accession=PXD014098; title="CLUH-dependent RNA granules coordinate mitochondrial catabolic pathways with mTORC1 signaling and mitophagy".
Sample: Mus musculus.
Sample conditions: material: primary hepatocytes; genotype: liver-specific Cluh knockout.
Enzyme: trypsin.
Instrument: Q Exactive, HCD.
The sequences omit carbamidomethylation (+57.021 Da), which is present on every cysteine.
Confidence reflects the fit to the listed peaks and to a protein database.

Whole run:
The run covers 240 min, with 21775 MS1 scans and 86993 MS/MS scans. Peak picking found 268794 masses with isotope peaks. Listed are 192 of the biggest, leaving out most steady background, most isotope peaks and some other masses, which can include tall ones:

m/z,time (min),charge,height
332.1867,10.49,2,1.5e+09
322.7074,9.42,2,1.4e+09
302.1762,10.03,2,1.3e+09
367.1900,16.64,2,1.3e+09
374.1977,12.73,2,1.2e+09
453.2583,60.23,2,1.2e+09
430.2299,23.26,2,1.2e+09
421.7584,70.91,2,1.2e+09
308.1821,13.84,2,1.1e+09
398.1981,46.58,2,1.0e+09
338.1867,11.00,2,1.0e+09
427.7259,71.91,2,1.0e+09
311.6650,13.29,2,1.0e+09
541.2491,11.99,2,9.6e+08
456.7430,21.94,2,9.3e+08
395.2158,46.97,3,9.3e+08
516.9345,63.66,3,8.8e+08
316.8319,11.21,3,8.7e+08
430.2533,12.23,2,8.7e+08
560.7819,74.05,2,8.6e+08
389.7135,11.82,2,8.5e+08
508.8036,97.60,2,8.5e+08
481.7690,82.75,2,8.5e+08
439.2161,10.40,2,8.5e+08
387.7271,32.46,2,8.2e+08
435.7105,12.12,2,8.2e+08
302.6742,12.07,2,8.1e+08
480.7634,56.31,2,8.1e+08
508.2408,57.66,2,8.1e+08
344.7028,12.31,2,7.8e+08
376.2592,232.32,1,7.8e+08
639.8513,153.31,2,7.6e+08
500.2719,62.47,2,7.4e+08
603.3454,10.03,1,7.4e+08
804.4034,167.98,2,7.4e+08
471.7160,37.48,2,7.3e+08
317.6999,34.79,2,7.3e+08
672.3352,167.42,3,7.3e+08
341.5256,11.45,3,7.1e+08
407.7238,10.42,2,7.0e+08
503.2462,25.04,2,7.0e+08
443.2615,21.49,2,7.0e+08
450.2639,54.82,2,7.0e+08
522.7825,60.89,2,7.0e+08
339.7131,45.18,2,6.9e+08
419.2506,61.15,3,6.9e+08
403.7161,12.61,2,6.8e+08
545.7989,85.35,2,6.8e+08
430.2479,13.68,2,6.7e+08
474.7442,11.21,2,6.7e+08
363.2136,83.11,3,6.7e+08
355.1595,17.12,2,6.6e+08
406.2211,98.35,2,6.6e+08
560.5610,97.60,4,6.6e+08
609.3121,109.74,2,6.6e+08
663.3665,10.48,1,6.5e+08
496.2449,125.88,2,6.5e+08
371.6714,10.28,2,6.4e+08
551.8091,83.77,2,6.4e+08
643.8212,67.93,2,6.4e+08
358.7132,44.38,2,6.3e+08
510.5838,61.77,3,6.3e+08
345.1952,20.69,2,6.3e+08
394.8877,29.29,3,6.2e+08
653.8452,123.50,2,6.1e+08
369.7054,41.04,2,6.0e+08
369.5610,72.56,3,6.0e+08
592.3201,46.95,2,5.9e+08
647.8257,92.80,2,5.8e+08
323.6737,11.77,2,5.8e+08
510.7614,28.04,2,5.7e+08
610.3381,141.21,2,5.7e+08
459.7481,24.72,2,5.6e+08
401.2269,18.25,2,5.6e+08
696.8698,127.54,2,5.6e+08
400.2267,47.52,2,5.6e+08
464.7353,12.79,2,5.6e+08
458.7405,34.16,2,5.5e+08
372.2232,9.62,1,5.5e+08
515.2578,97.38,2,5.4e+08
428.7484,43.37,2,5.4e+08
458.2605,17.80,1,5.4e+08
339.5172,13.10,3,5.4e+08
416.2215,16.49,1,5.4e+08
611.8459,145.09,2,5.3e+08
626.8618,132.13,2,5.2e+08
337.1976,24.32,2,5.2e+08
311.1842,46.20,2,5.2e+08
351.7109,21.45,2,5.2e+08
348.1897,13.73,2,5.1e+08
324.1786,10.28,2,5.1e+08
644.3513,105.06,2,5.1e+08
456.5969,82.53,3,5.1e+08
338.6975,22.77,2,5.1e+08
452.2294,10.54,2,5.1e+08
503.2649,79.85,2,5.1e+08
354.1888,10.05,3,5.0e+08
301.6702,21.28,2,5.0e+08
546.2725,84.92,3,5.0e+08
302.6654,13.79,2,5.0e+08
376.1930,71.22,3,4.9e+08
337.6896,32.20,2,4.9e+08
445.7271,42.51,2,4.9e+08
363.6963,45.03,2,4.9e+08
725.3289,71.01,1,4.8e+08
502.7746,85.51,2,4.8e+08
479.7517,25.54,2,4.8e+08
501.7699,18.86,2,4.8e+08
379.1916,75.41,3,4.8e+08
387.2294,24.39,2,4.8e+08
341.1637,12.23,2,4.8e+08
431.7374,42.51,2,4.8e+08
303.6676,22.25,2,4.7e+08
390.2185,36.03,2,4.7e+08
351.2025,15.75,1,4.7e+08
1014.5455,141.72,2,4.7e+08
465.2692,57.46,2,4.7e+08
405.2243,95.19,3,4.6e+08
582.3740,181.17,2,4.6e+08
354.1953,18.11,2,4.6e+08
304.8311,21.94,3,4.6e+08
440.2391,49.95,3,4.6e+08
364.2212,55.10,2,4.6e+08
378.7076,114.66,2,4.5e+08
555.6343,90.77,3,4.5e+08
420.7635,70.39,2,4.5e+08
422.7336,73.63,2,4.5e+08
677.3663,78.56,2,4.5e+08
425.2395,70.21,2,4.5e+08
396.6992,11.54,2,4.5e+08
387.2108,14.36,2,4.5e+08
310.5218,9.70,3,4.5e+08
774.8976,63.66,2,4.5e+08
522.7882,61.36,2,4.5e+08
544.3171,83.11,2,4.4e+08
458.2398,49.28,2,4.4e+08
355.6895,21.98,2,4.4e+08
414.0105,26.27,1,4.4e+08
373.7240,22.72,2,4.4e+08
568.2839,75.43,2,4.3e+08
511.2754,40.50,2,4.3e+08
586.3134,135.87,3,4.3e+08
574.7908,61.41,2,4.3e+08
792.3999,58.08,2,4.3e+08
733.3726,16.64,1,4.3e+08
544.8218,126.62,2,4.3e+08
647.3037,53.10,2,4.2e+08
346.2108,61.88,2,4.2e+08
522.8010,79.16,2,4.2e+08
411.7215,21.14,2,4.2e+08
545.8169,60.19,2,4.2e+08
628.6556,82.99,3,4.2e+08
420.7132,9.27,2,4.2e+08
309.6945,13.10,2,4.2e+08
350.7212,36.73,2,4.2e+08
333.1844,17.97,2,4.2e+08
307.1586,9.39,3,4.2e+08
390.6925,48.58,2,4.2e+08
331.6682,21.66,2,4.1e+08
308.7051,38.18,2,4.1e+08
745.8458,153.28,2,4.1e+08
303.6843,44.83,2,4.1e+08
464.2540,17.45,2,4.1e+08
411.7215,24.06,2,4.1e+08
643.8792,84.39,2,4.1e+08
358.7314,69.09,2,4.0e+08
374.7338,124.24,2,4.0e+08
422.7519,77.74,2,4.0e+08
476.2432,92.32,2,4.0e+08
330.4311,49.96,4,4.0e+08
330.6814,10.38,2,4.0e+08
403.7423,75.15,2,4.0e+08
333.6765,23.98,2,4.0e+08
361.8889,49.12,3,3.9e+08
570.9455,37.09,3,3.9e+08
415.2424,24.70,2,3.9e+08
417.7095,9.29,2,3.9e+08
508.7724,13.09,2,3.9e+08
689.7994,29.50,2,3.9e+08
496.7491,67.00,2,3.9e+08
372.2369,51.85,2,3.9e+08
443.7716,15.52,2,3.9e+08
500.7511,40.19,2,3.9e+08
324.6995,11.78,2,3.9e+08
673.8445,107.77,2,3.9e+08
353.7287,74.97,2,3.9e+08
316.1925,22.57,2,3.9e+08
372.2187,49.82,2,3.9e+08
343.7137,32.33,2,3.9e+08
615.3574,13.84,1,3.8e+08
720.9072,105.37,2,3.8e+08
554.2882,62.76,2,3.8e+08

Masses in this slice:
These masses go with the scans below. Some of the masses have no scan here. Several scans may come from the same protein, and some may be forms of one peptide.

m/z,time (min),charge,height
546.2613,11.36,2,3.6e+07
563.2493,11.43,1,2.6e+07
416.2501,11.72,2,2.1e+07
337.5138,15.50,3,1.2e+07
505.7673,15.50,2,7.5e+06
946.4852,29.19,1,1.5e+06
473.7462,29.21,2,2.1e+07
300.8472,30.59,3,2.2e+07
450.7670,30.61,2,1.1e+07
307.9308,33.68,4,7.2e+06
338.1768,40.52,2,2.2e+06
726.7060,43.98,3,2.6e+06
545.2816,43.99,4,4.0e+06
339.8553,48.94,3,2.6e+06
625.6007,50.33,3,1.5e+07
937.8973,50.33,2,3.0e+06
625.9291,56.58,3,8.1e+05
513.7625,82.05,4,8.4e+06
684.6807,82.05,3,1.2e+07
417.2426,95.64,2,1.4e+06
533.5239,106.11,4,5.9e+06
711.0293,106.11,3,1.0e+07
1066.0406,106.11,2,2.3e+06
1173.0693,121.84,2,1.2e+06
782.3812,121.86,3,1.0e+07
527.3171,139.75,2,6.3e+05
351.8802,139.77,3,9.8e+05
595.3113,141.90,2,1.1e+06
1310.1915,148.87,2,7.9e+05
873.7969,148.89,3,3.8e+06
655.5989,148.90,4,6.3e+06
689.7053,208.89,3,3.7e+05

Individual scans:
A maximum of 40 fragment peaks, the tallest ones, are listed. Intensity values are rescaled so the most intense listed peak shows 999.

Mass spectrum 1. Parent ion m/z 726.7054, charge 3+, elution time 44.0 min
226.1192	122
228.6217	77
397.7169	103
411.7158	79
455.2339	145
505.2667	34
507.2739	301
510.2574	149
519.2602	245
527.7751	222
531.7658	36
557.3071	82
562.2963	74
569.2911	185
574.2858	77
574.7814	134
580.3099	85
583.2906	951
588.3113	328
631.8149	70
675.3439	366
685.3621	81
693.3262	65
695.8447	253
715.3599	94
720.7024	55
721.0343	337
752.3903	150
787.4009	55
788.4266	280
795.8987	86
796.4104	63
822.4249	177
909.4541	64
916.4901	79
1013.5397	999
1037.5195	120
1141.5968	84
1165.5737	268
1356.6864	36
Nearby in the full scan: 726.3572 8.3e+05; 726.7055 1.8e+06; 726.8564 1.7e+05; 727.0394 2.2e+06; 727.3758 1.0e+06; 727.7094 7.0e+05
Assignments: 588.31 y6, 675.34 y7, 788.43 y8, 916.49 y9, 1013.54 y10, 507.27 y10 2+, 1141.60 y11, 1356.69 y13, 557.31 b5, 685.36 b6, 822.42 b7, 411.72 b7 2+, 909.45 b8, 455.23 b8 2+, 1037.52 b9, 519.26 b9 2+, 1165.57 b10, 583.29 b10 2+, 631.81 b11 2+, 695.84 b12 2+, 752.39 b13 2+, 795.90 b14 2+, 562.30 y11-H2O 2+, 510.26 b9-H2O 2+, 574.29 b10-H2O 2+, 574.78 b10-NH3 2+, 787.40 b14-NH3 2+, 720.70 precursor-H2O 3+, 721.03 precursor-NH3 3+, 226.12 int. QP
Match: SARLEQHSQQPQLSPATSGR
Estimated confidence: 99%
Lower-ranked matches: none close
Protein: Torsin-1A-interacting protein 1 (Tor1aip1, Q921T2)

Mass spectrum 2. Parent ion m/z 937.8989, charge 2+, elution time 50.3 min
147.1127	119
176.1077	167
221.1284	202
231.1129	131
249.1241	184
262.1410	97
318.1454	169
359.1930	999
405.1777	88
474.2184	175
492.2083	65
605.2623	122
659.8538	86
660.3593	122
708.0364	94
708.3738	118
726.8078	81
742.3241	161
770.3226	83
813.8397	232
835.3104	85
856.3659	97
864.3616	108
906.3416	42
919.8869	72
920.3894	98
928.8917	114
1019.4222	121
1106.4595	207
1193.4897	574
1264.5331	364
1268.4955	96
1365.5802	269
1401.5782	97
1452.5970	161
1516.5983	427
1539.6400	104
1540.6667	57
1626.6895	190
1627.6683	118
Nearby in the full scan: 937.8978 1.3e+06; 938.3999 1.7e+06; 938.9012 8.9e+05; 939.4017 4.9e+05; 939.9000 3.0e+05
Assignments: 147.11 y1, 262.14 y2, 359.19 y3, 474.22 y4, 605.26 y5, 742.32 y6, 1106.46 y9, 1193.49 y10, 1264.53 y11, 1365.58 y12, 1452.60 y13, 726.81 y13 2+, 1539.64 y14, 770.32 y14 2+, 1626.69 y15, 813.84 y15 2+, 864.36 y16 2+, 249.12 b2, 856.37 b9, 1019.42 b10, 1401.58 b13, 1516.60 b14, 231.11 b2-H2O, 318.15 b3-H2O, 405.18 b4-H2O, 492.21 b5-H2O, 221.13 a2, 928.89 precursor-H2O 2+
Match: FTSSSTASSYNHMDPDK
Estimated confidence: 99%
Lower-ranked matches: none close
Protein: Torsin-1A-interacting protein 1 (Tor1aip1, Q921T2)

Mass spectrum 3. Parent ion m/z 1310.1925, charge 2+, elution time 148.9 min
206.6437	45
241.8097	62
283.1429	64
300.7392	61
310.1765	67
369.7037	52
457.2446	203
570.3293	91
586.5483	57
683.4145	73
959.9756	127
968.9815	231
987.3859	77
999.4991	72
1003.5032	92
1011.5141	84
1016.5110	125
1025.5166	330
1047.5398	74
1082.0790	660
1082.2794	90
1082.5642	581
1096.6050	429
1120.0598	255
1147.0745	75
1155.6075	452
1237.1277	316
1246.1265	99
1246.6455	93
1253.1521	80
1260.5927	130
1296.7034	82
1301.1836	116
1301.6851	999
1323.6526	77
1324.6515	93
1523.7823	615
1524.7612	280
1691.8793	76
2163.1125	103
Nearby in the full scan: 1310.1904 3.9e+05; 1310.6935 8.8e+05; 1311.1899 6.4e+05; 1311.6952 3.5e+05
Assignments: 310.18 y2, 457.24 y3, 570.33 y4, 683.41 y5, 1096.61 y10, 1296.70 y12, 1253.15 y23 2+, 1047.54 b10, 1323.65 b12, 1523.78 b14, 1691.88 b16, 968.98 b19 2+, 1025.52 b20 2+, 2163.11 b21, 1082.08 b21 2+, 1155.61 b22 2+, 1237.13 b23 2+, 959.98 b19-H2O 2+, 1016.51 b20-H2O 2+, 1147.07 b22-NH3 2+, 1301.18 precursor-H2O 2+, 1301.69 precursor-NH3 2+, 1324.65 b12 isotope
Match: NGQNAAVVHRFESLPAGSTLIFYK
Estimated confidence: 90%
Lower-ranked matches: none close
Protein: Torsin-1A-interacting protein 1 (Tor1aip1, Q921T2)

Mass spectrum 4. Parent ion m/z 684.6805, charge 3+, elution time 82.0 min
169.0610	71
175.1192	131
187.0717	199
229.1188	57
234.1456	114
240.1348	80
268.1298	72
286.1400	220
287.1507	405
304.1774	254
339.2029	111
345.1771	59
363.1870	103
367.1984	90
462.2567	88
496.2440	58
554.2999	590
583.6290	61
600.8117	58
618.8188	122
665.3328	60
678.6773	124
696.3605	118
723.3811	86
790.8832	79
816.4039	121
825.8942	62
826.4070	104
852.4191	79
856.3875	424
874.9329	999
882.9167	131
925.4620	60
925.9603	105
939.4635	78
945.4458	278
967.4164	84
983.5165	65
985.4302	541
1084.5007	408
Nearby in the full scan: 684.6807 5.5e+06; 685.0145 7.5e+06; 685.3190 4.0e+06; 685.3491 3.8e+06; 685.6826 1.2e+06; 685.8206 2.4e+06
Assignments: 175.12 y1, 723.38 y6, 852.42 y7, 554.30 y9 2+, 618.82 y10 2+, 790.88 y14 2+, 826.41 y15 2+, 874.93 y16 2+, 583.63 y16 3+, 304.18 b2, 816.40 b8, 945.45 b9, 600.81 b11 2+, 665.33 b12 2+, 825.89 b15 2+, 882.92 b16 2+, 939.46 b17 2+, 287.15 b2-NH3, 678.68 precursor-H2O 3+, 169.06 int. GE-H2O, 187.07 int. GE, 229.12 int. EV
Match: FRPASAGEEVRESAYNLR
Estimated confidence: 99%
Lower-ranked matches: none close
Protein: Torsin-1A-interacting protein 1 (Tor1aip1, Q921T2)

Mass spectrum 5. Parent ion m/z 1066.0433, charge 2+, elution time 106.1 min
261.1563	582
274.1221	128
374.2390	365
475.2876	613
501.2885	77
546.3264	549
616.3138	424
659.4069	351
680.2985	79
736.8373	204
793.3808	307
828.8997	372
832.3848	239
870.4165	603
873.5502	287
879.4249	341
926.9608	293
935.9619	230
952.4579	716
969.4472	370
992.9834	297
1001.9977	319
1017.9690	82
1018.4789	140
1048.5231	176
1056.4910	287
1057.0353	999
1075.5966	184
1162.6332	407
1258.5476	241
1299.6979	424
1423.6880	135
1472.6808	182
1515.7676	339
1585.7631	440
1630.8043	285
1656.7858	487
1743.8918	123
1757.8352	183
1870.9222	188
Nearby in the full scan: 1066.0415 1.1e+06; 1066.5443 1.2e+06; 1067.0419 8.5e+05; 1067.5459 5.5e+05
Assignments: 261.16 y2, 374.24 y3, 475.29 y4, 546.33 y5, 659.41 y6, 873.55 y8, 1075.60 y10, 1162.63 y11, 1299.70 y12, 1515.77 y14, 1630.80 y15, 1743.89 y16, 952.46 y17 2+, 1002.00 y18 2+, 501.29 b4, 616.31 b5, 832.38 b7, 969.45 b8, 1056.49 b9, 1258.55 b11, 680.30 b12 2+, 1472.68 b13, 736.84 b13 2+, 1585.76 b14, 793.38 b14 2+, 1656.79 b15, 828.90 b15 2+, 1757.84 b16, 879.42 b16 2+, 1870.92 b17, 935.96 b17 2+, 992.98 b18 2+, 870.42 b16-H2O 2+, 926.96 b17-H2O 2+, 1057.04 precursor-H2O 2+, 274.12 int. CI
Match: KVCIDSEHSSDTLLATLNK
Estimated confidence: 99%
Lower-ranked matches: none close
Protein: Copper transport protein ATOX1 (Atox1, O08997)

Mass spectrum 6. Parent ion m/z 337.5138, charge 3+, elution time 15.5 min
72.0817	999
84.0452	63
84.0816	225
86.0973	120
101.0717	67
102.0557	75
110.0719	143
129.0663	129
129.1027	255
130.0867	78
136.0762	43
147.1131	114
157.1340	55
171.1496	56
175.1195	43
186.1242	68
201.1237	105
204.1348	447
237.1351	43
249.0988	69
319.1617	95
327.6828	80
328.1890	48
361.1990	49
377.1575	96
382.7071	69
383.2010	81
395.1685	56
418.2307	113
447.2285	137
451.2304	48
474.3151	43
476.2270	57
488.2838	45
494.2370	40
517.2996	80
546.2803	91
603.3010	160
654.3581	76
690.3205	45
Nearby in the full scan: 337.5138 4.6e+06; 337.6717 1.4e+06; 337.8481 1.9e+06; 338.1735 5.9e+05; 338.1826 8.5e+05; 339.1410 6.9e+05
Assignments: 147.11 y1, 204.13 y2, 319.16 y3, 418.23 y4, 517.30 y5, 654.36 y6, 327.68 y6 2+, 494.24 b4, 129.10 y1-H2O, 130.09 y1-NH3, 186.12 y2-H2O, 382.71 y7-H2O 2+, 383.20 y7-NH3 2+, 447.23 y8-H2O 2+, 476.23 b4-H2O, 201.12 a2, 237.14 int. HV, 377.16 int. EQH-H2O, 395.17 int. EQH, 451.23 int. HVVD, 72.08 Imm-V, 84.05 Imm-E-H2O, 84.08 Imm-K-NH3, 101.07 Imm-Q, 102.06 Imm-E, 110.07 Imm-H
Match: VEQHVVDGK
Estimated confidence: 99%
Lower-ranked matches: none close
Protein: RNA-splicing ligase RtcB homolog (Rtcb, Q99LF4)

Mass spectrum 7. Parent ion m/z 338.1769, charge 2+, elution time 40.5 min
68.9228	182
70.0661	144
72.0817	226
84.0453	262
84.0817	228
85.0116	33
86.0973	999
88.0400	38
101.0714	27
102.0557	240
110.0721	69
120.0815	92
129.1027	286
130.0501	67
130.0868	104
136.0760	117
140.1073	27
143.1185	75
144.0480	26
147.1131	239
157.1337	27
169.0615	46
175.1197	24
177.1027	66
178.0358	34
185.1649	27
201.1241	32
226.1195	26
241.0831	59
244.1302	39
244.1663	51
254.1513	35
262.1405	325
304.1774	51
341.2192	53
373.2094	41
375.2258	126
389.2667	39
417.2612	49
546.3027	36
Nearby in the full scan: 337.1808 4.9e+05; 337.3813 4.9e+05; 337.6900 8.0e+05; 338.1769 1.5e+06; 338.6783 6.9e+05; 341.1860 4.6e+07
Assignments: no assignments
Match: unknown

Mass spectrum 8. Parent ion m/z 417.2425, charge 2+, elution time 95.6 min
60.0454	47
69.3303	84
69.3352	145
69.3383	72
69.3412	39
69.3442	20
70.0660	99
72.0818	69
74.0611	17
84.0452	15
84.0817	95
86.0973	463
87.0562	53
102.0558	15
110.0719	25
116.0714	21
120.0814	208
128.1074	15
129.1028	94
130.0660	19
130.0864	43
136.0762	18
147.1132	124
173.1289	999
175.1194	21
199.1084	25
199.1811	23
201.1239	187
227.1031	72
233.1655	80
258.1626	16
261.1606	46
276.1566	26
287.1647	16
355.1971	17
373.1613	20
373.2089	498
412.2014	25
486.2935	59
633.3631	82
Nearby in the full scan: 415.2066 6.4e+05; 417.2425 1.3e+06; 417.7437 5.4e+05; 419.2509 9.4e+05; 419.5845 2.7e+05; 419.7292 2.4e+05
Assignments: 147.11 y1, 276.16 y2, 373.21 y3, 486.29 y4, 633.36 y5, 201.12 b2, 129.10 y1-H2O, 130.09 y1-NH3, 355.20 y3-H2O, 60.05 a1, 173.13 a2, 199.11 int. PE-CO, 227.10 int. PE, 233.17 int. LF-CO, 261.16 int. LF, 70.07 Imm-P, 84.05 Imm-E-H2O, 84.08 Imm-K-NH3, 86.10 Imm-L/I, 102.06 Imm-E, 120.08 Imm-F
Match: SLFLPEK
Estimated confidence: 99%
Lower-ranked matches: none close
Protein: Sulfhydryl oxidase 2 (Qsox2, Q3TMX7)

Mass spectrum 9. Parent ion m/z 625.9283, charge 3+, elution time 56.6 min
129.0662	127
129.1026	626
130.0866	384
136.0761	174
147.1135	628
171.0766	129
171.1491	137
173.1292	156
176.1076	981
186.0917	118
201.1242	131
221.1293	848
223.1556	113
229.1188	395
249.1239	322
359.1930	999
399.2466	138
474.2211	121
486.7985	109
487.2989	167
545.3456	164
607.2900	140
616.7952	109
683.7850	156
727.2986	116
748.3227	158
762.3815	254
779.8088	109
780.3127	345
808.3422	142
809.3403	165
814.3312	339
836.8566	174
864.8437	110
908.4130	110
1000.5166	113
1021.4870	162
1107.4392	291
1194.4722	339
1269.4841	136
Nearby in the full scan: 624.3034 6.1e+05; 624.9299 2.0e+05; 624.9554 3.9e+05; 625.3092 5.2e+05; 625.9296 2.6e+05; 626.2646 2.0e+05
Against scan 2, this peptide measures about 0.98 Da heavier. Shared peaks include scan 2's b2, y1, y3 and y4. Shifted by that mass, divided by the ion's charge: scan 2's y9 to 1107.44, y10 to 1194.47, y13 2+ to 727.30, y15 2+ to 814.33, y16 2+ to 864.84.
Assignments: 147.11 y1, 359.19 y3, 474.22 y4, 1107.44 y9, 1194.47 y10, 683.79 y12 2+, 727.30 y13 2+, 814.33 y15 2+, 864.84 y16 2+, 249.12 b2, 129.10 y1-H2O, 130.09 y1-NH3, 221.13 a2, 136.08 Imm-Y
Match: FTSSSTASSYN[+0.9840]HMDPDK
Estimated confidence: 90%
Lower-ranked matches: none close
Protein: Torsin-1A-interacting protein 1 (Tor1aip1, Q921T2)

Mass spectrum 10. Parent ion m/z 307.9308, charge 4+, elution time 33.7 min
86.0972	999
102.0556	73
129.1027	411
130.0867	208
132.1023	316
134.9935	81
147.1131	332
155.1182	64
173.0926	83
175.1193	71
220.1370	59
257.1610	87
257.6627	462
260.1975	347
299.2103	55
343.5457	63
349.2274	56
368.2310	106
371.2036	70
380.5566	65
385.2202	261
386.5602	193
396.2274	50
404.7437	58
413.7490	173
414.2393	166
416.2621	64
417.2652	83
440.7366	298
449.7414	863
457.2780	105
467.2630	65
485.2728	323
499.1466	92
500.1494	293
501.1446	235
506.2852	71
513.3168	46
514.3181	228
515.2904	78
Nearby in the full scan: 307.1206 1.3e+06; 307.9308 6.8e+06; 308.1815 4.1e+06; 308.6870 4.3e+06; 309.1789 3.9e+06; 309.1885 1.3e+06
Assignments: no assignments
Match: none found

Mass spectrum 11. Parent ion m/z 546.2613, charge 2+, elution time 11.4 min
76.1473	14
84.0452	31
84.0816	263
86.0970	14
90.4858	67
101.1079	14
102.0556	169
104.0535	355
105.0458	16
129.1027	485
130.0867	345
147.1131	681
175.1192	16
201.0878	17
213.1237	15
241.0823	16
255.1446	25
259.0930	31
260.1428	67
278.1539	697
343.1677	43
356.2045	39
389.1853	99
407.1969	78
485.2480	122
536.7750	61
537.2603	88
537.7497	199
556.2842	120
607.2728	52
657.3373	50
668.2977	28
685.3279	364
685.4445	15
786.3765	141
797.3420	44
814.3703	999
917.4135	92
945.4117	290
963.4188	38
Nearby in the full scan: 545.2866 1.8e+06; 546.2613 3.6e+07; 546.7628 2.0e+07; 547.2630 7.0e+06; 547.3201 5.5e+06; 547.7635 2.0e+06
Assignments: 147.11 y1, 278.15 y2, 407.20 y3, 607.27 y5, 356.20 b3, 485.25 b4, 556.28 b5, 685.33 b6, 343.17 b6 2+, 814.37 b7, 945.41 b8, 129.10 y1-H2O, 130.09 y1-NH3, 260.14 y2-H2O, 389.19 y3-H2O, 917.41 y8-H2O, 668.30 b6-NH3, 797.34 b7-NH3, 657.34 a6, 786.38 a7, 537.26 precursor-H2O 2+, 537.75 precursor-NH3 2+, 201.09 int. EA, 241.08 int. EE-H2O, 259.09 int. EE, 84.05 Imm-E-H2O, 84.08 Imm-K-NH3, 101.11 Imm-K, 102.06 Imm-E, 104.05 Imm-M
Match: RAQEAEEMK
Estimated confidence: 99%
Lower-ranked matches: none close
Protein: Torsin-1A-interacting protein 1 (Tor1aip1, Q921T2)

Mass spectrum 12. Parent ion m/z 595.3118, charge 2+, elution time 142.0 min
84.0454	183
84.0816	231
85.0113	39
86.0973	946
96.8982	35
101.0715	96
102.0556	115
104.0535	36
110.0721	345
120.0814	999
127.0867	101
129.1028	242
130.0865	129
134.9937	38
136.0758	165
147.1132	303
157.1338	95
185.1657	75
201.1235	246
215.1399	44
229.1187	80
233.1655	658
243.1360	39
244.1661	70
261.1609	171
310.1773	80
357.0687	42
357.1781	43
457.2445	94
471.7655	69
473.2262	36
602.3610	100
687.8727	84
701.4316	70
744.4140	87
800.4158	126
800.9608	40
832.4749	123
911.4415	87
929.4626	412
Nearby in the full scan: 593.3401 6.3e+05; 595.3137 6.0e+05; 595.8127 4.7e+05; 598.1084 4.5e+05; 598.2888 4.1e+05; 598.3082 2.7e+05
Assignments: no assignments
Match: none found

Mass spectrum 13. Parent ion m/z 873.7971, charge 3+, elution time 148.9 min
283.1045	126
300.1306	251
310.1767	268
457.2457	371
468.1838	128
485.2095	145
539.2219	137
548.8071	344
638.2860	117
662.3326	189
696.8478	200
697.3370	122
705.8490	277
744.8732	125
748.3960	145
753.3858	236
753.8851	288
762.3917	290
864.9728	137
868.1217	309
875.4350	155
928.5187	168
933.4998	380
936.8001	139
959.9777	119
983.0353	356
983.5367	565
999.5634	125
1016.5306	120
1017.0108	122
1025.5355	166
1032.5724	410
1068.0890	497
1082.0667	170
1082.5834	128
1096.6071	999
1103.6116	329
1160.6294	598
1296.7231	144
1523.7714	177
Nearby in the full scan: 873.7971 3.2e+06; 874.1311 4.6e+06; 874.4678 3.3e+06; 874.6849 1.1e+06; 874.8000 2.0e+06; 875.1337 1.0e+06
The same neutral mass as scan 3, at another charge and at about the same time. Recurring here: that scan's b14, b20 2+, b21 2+, y2, y3, y10 and y12.
Assignments: 310.18 y2, 457.25 y3, 928.52 y8, 1096.61 y10, 548.81 y10 2+, 1296.72 y12, 864.97 y15 2+, 933.50 y16 2+, 983.04 y17 2+, 1032.57 y18 2+, 1068.09 y19 2+, 1103.61 y20 2+, 1160.63 y21 2+, 300.13 b3, 485.21 b5, 662.33 b12 2+, 705.85 b13 2+, 1523.77 b14, 762.39 b14 2+, 1025.54 b20 2+, 1082.07 b21 2+, 283.10 b3-NH3, 468.18 b5-NH3, 539.22 b6-NH3, 638.29 b7-NH3, 696.85 b13-H2O 2+, 697.34 b13-NH3 2+, 753.39 b14-H2O 2+, 753.89 b14-NH3 2+, 959.98 b19-H2O 2+, 1016.53 b20-H2O 2+, 1017.01 b20-NH3 2+, 868.12 precursor-NH3 3+, 983.54 y17 2+ isotope
Match: NGQNAAVVHRFESLPAGSTLIFYK
Estimated confidence: 99%
Lower-ranked matches: none close
Protein: Torsin-1A-interacting protein 1 (Tor1aip1, Q921T2)

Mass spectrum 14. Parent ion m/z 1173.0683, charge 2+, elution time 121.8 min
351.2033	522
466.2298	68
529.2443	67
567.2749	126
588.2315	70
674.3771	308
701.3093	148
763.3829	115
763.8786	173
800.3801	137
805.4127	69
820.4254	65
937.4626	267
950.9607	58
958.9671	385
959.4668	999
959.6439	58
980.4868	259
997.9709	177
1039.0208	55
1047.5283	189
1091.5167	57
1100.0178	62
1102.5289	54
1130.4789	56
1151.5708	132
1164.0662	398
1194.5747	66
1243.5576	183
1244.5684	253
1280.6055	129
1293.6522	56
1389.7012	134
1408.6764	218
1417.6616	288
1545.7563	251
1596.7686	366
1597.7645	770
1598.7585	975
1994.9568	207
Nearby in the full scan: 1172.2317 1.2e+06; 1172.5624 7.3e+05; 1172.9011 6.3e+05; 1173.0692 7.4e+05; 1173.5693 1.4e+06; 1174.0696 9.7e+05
Assignments: 351.20 y3, 466.23 y4, 567.27 y5, 937.46 y8, 1151.57 y10, 1280.61 y11, 1417.66 y12, 1545.76 y13, 980.49 y17 2+, 588.23 b6, 701.31 b7, 800.38 b8, 1194.57 b11, 1293.65 b12, 1408.68 b13, 1994.96 b18, 997.97 b18 2+, 1100.02 b20 2+, 1047.53 b10-H2O, 1091.52 b20-NH3 2+, 1164.07 precursor-H2O 2+
Match: AAQDSDLVKHEVDQELTDGFK
Estimated confidence: 99%
Lower-ranked matches: none close
Protein: Torsin-1A-interacting protein 1 (Tor1aip1, Q921T2)

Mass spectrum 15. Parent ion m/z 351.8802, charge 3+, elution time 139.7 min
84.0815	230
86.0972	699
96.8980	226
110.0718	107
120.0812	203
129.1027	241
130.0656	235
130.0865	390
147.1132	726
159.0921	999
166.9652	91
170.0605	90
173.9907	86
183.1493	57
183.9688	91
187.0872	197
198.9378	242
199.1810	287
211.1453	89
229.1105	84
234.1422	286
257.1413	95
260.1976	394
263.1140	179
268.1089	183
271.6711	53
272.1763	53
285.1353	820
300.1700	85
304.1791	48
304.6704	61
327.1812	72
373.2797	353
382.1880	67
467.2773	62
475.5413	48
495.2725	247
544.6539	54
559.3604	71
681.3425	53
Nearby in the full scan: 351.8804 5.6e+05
Assignments: 147.11 y1, 260.20 y2, 373.28 y3, 559.36 y4, 285.14 b2, 382.19 b3, 495.27 b4, 129.10 y1-H2O, 130.09 y1-NH3, 271.67 y4-NH3 2+, 257.14 a2, 467.28 a4, 183.15 int. PL-CO, 211.15 int. PL, 272.18 int. LW-CO, 300.17 int. LW, 84.08 Imm-K-NH3, 86.10 Imm-L/I, 110.07 Imm-H, 120.08 Imm-F, 159.09 Imm-W
Match: FHPLWLIK
Estimated confidence: 99%
Lower-ranked matches: none close
Protein: Phenylalanine--tRNA ligase, mitochondrial (Fars2, Q99M01)

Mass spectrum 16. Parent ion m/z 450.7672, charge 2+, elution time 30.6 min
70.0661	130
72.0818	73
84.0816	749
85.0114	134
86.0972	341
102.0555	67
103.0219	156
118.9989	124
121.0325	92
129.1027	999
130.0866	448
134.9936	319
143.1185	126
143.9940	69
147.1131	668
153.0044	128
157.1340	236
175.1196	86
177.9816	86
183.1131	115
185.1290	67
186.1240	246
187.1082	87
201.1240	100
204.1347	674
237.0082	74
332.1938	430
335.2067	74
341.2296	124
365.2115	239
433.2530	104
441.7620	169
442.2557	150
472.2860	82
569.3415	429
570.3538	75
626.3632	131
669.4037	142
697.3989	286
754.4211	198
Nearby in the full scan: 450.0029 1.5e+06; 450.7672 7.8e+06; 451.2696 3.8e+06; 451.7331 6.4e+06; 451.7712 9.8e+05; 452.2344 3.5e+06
Assignments: 147.11 y1, 204.13 y2, 332.19 y4, 185.13 b2, 341.23 b3, 569.34 b5, 626.36 b6, 697.40 b7, 754.42 b8, 129.10 y1-H2O, 130.09 y1-NH3, 186.12 y2-H2O, 187.11 y2-NH3, 157.13 a2, 669.40 a7, 441.76 precursor-H2O 2+, 442.26 precursor-NH3 2+, 84.08 Imm-K-NH3, 86.10 Imm-L/I
Match: AIRIDGAGK
Estimated confidence: 99%
Lower-ranked matches: none close
Protein: Torsin-1A-interacting protein 1 (Tor1aip1, Q921T2)

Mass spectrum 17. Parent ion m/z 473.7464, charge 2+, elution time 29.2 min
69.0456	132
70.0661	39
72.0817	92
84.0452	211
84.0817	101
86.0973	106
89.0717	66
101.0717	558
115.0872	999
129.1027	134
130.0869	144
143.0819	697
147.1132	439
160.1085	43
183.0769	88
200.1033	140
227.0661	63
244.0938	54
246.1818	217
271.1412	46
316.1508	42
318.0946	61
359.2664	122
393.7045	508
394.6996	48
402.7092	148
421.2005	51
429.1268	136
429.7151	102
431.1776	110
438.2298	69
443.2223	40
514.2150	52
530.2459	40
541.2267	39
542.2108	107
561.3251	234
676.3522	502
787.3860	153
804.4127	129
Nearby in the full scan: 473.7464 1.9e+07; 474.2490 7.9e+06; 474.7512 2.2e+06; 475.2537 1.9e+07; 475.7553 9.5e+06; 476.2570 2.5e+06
Assignments: 147.11 y1, 246.18 y2, 359.27 y3, 561.33 y5, 676.35 y6, 804.41 y7, 402.71 y7 2+, 438.23 y8 2+, 143.08 b2, 271.14 b3, 129.10 y1-H2O, 130.09 y1-NH3, 787.39 y7-NH3, 393.70 y7-H2O 2+, 429.72 y8-NH3 2+, 115.09 a2, 200.10 int. AQ, 244.09 int. QD, 316.15 int. SDL, 318.09 int. DSD, 431.18 int. DSDL, 72.08 Imm-V, 84.05 Imm-Q-NH3, 84.08 Imm-K-NH3, 86.10 Imm-L/I, 101.07 Imm-Q
Match: AAQDSDLVK
Estimated confidence: 99%
Lower-ranked matches: none close
Protein: Torsin-1A-interacting protein 1 (Tor1aip1, Q921T2)

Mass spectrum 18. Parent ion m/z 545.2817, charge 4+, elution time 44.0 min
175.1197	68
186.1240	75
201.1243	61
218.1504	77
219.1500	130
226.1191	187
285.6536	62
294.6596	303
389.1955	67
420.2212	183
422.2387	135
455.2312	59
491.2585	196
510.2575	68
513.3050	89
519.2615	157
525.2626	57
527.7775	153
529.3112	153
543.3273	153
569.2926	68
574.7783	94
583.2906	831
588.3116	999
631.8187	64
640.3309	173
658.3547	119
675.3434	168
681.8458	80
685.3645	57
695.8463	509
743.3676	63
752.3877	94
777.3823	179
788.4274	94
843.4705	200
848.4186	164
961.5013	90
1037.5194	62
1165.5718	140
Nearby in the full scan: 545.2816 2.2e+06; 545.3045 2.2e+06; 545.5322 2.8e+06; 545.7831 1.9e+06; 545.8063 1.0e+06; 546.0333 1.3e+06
Same neutral mass as scan 1, in a different charge state and at about the same time. The peaks in common include that scan's b10, b10 2+, b11 2+, b12 2+, b13 2+, y6, y7 and y8.
Assignments: 175.12 y1, 420.22 y4, 491.26 y5, 588.31 y6, 294.66 y6 2+, 675.34 y7, 788.43 y8, 685.36 b6, 455.23 b8 2+, 1037.52 b9, 519.26 b9 2+, 1165.57 b10, 583.29 b10 2+, 389.20 b10 3+, 631.82 b11 2+, 695.85 b12 2+, 752.39 b13 2+, 285.65 y6-H2O 2+, 510.26 b9-H2O 2+, 574.78 b10-NH3 2+, 201.12 int. LS, 226.12 int. QP
Match: SARLEQHSQQPQLSPATSGR
Estimated confidence: 99%
Lower-ranked matches: none close
Protein: Torsin-1A-interacting protein 1 (Tor1aip1, Q921T2)

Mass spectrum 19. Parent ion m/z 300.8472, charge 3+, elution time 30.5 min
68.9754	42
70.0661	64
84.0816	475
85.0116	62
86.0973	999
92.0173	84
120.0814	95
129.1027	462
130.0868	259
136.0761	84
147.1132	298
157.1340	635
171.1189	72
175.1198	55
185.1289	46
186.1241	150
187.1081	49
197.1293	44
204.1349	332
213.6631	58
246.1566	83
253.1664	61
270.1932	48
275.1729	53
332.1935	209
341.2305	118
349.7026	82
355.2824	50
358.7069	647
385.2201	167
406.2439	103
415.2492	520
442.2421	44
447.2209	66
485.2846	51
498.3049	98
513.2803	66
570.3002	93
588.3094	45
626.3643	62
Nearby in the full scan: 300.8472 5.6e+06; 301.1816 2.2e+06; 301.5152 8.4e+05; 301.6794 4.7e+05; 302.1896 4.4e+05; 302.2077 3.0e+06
Same neutral mass as scan 16, at another charge and at about the same time. Shared peaks include scan 16's b2, b3, b6, y1, y2 and y4.
Assignments: 147.11 y1, 204.13 y2, 275.17 y3, 332.19 y4, 447.22 y5, 358.71 y7 2+, 415.25 y8 2+, 185.13 b2, 341.23 b3, 171.12 b3 2+, 626.36 b6, 129.10 y1-H2O, 130.09 y1-NH3, 186.12 y2-H2O, 187.11 y2-NH3, 349.70 y7-H2O 2+, 406.24 y8-H2O 2+, 157.13 a2, 270.19 int. IR, 385.22 int. RID, 442.24 int. RIDG, 498.30 int. IRID, 84.08 Imm-K-NH3, 86.10 Imm-L/I
Match: AIRIDGAGK
Estimated confidence: 99%
Lower-ranked matches: none close
Protein: Torsin-1A-interacting protein 1 (Tor1aip1, Q921T2)

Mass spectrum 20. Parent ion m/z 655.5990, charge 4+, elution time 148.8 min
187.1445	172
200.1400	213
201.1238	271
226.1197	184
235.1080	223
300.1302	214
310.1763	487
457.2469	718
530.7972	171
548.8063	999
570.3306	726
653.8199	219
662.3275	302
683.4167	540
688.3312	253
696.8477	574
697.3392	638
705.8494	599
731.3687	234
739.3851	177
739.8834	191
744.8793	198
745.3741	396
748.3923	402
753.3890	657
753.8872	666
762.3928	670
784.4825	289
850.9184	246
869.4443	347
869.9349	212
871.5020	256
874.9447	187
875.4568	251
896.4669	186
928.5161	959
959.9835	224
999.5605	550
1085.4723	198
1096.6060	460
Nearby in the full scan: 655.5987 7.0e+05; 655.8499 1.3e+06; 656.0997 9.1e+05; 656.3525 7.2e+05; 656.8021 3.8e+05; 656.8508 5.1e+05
The same neutral mass as scan 13, at another charge and at about the same time. The peaks in common include that scan's b12 2+, b13 2+, b14 2+, y2, y3, y8, y10 and y10 2+.
Assignments: 310.18 y2, 457.25 y3, 570.33 y4, 683.42 y5, 871.50 y7, 928.52 y8, 999.56 y9, 1096.61 y10, 548.81 y10 2+, 300.13 b3, 662.33 b12 2+, 705.85 b13 2+, 762.39 b14 2+, 874.94 b17 2+, 653.82 b12-NH3 2+, 696.85 b13-H2O 2+, 697.34 b13-NH3 2+, 753.39 b14-H2O 2+, 753.89 b14-NH3 2+, 959.98 b19-H2O 2+, 201.12 int. SL, 226.12 int. PAG
Match: NGQNAAVVHRFESLPAGSTLIFYK
Estimated confidence: 90%
Lower-ranked matches: none close
Protein: Torsin-1A-interacting protein 1 (Tor1aip1, Q921T2)

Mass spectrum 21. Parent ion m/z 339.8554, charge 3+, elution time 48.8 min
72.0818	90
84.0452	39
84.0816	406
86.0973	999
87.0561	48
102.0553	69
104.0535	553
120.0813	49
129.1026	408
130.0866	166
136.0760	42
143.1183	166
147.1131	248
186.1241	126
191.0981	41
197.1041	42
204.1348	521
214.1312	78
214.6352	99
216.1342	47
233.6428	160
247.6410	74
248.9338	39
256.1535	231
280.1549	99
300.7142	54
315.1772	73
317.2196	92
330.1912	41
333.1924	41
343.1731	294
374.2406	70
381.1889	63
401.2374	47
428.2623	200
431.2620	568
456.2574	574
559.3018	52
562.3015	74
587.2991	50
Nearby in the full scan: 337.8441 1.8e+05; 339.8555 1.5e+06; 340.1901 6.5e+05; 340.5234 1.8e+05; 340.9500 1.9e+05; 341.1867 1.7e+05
Assignments: 147.11 y1, 204.13 y2, 317.22 y3, 374.24 y4, 431.26 y5, 216.13 y5 2+, 562.30 y6, 214.13 b2, 343.17 b3, 456.26 b4, 587.30 b5, 129.10 y1-H2O, 130.09 y1-NH3, 186.12 y2-H2O, 197.10 b2-NH3, 315.18 a3, 428.26 a4, 559.30 a5, 84.05 Imm-E-H2O, 84.08 Imm-K-NH3, 86.10 Imm-L/I, 102.06 Imm-E, 104.05 Imm-M
Match: GRELMGGIGK
Estimated confidence: 99%
Lower-ranked matches: none close
Protein: Reactive oxygen species modulator 1 (Romo1, P60603)

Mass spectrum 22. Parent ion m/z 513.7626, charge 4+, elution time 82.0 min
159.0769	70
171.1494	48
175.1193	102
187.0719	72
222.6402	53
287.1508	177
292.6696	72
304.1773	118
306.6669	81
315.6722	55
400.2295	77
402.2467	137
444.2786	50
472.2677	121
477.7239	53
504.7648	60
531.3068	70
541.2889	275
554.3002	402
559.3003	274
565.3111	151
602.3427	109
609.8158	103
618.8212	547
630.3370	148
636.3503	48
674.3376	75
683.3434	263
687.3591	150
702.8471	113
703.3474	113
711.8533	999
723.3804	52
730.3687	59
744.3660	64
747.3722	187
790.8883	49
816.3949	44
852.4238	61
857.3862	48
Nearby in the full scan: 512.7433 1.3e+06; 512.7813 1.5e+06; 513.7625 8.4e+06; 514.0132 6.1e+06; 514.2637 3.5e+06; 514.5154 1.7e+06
Same neutral mass as scan 4, at another charge and at about the same time. The peaks in common include that scan's b2, b8, y1, y6, y7, y9 2+, y10 2+ and y14 2+.
Assignments: 175.12 y1, 402.25 y3, 565.31 y4, 636.35 y5, 723.38 y6, 852.42 y7, 504.76 y8 2+, 554.30 y9 2+, 618.82 y10 2+, 683.34 y11 2+, 711.85 y12 2+, 747.37 y13 2+, 790.89 y14 2+, 304.18 b2, 472.27 b4, 559.30 b5, 630.34 b6, 315.67 b6 2+, 687.36 b7, 816.39 b8, 744.37 b14 2+, 609.82 y10-H2O 2+, 674.34 y11-H2O 2+, 702.85 y12-H2O 2+, 703.35 y12-NH3 2+, 287.15 b2-NH3, 541.29 b5-H2O, 306.67 b6-H2O 2+, 531.31 a5, 602.34 a6, 159.08 int. AS, 187.07 int. GE
Match: FRPASAGEEVRESAYNLR
Estimated confidence: 99%
Lower-ranked matches: none close
Protein: Torsin-1A-interacting protein 1 (Tor1aip1, Q921T2)

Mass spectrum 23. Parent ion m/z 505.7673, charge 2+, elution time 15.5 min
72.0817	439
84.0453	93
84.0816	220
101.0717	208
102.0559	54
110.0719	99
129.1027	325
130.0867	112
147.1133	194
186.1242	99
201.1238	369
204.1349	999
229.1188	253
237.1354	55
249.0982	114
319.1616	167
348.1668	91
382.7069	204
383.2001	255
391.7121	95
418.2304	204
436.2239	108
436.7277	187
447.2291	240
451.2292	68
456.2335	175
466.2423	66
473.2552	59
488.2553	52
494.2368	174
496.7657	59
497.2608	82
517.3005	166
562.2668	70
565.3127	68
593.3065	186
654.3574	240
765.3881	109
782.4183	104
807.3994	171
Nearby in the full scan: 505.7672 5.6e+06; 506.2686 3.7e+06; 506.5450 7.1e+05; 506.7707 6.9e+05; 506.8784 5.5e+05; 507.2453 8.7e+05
The same neutral mass as scan 6, in a different charge state and at about the same time. Shared peaks include that scan's b4, y1, y2, y3, y4, y5 and y6.
Assignments: 147.11 y1, 204.13 y2, 319.16 y3, 418.23 y4, 517.30 y5, 654.36 y6, 782.42 y7, 391.71 y7 2+, 456.23 y8 2+, 229.12 b2, 494.24 b4, 593.31 b5, 807.40 b7, 129.10 y1-H2O, 130.09 y1-NH3, 186.12 y2-H2O, 765.39 y7-NH3, 382.71 y7-H2O 2+, 383.20 y7-NH3 2+, 447.23 y8-H2O 2+, 201.12 a2, 466.24 a4, 565.31 a5, 496.77 precursor-H2O 2+, 237.14 int. HV, 451.23 int. HVVD, 72.08 Imm-V, 84.05 Imm-E-H2O, 84.08 Imm-K-NH3, 101.07 Imm-Q, 102.06 Imm-E, 110.07 Imm-H
Match: VEQHVVDGK
Estimated confidence: 99%
Lower-ranked matches: none close
Protein: RNA-splicing ligase RtcB homolog (Rtcb, Q99LF4)

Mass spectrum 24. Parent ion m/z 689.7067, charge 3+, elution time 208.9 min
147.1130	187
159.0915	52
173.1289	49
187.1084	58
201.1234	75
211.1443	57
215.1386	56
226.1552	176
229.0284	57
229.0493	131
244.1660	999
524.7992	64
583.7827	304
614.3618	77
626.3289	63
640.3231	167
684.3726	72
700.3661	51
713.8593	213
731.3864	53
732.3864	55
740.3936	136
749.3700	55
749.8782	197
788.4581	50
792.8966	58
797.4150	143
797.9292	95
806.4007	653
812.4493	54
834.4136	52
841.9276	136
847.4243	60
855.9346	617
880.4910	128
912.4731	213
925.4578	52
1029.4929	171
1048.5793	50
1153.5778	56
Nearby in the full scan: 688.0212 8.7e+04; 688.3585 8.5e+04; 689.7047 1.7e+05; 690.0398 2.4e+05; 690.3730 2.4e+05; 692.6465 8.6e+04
Assignments: no assignments
Match: no reliable match

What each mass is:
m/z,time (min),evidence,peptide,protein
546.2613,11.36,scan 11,RAQEAEEMK,Tor1aip1
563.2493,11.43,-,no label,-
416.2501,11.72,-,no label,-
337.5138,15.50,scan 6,VEQHVVDGK,Rtcb
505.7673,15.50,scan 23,VEQHVVDGK,Rtcb
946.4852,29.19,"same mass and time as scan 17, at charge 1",AAQDSDLVK,Tor1aip1
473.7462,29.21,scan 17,AAQDSDLVK,Tor1aip1
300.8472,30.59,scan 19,AIRIDGAGK,Tor1aip1
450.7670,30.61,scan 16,AIRIDGAGK,Tor1aip1
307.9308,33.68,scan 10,no label,-
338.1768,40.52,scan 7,no label,-
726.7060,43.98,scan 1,SARLEQHSQQPQLSPATSGR,Tor1aip1
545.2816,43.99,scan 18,SARLEQHSQQPQLSPATSGR,Tor1aip1
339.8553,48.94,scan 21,GRELMGGIGK,Romo1
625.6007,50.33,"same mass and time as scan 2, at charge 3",FTSSSTASSYNHMDPDK,Tor1aip1
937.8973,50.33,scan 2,FTSSSTASSYNHMDPDK,Tor1aip1
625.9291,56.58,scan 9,FTSSSTASSYN[+0.9840]HMDPDK,Tor1aip1
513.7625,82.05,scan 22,FRPASAGEEVRESAYNLR,Tor1aip1
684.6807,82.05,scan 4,FRPASAGEEVRESAYNLR,Tor1aip1
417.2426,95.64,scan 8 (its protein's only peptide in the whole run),SLFLPEK,Qsox2 (rests on one peptide)
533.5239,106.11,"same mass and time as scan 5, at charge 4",KVCIDSEHSSDTLLATLNK,Atox1
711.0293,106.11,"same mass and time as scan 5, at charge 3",KVCIDSEHSSDTLLATLNK,Atox1
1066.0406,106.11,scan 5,KVCIDSEHSSDTLLATLNK,Atox1
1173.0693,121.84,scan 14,AAQDSDLVKHEVDQELTDGFK,Tor1aip1
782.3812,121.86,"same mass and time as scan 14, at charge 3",AAQDSDLVKHEVDQELTDGFK,Tor1aip1
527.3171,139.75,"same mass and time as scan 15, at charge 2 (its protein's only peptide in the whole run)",FHPLWLIK,Fars2 (rests on one peptide)
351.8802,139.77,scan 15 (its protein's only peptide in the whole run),FHPLWLIK,Fars2 (rests on one peptide)
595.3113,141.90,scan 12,no label,-
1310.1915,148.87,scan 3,NGQNAAVVHRFESLPAGSTLIFYK,Tor1aip1
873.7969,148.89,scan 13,NGQNAAVVHRFESLPAGSTLIFYK,Tor1aip1
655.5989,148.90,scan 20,NGQNAAVVHRFESLPAGSTLIFYK,Tor1aip1
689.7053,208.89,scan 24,no label,-

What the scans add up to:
- Scans 1, 2, 3, 4, 9, 11, 13, 14, 16, 17, 18, 19, 20 and 22: 8 peptides of Torsin-1A-interacting protein 1 (Tor1aip1, Q921T2). These scans cover residues 90-107, 115-123, 127-146, 453-506 and 552-568 of its 595 residues.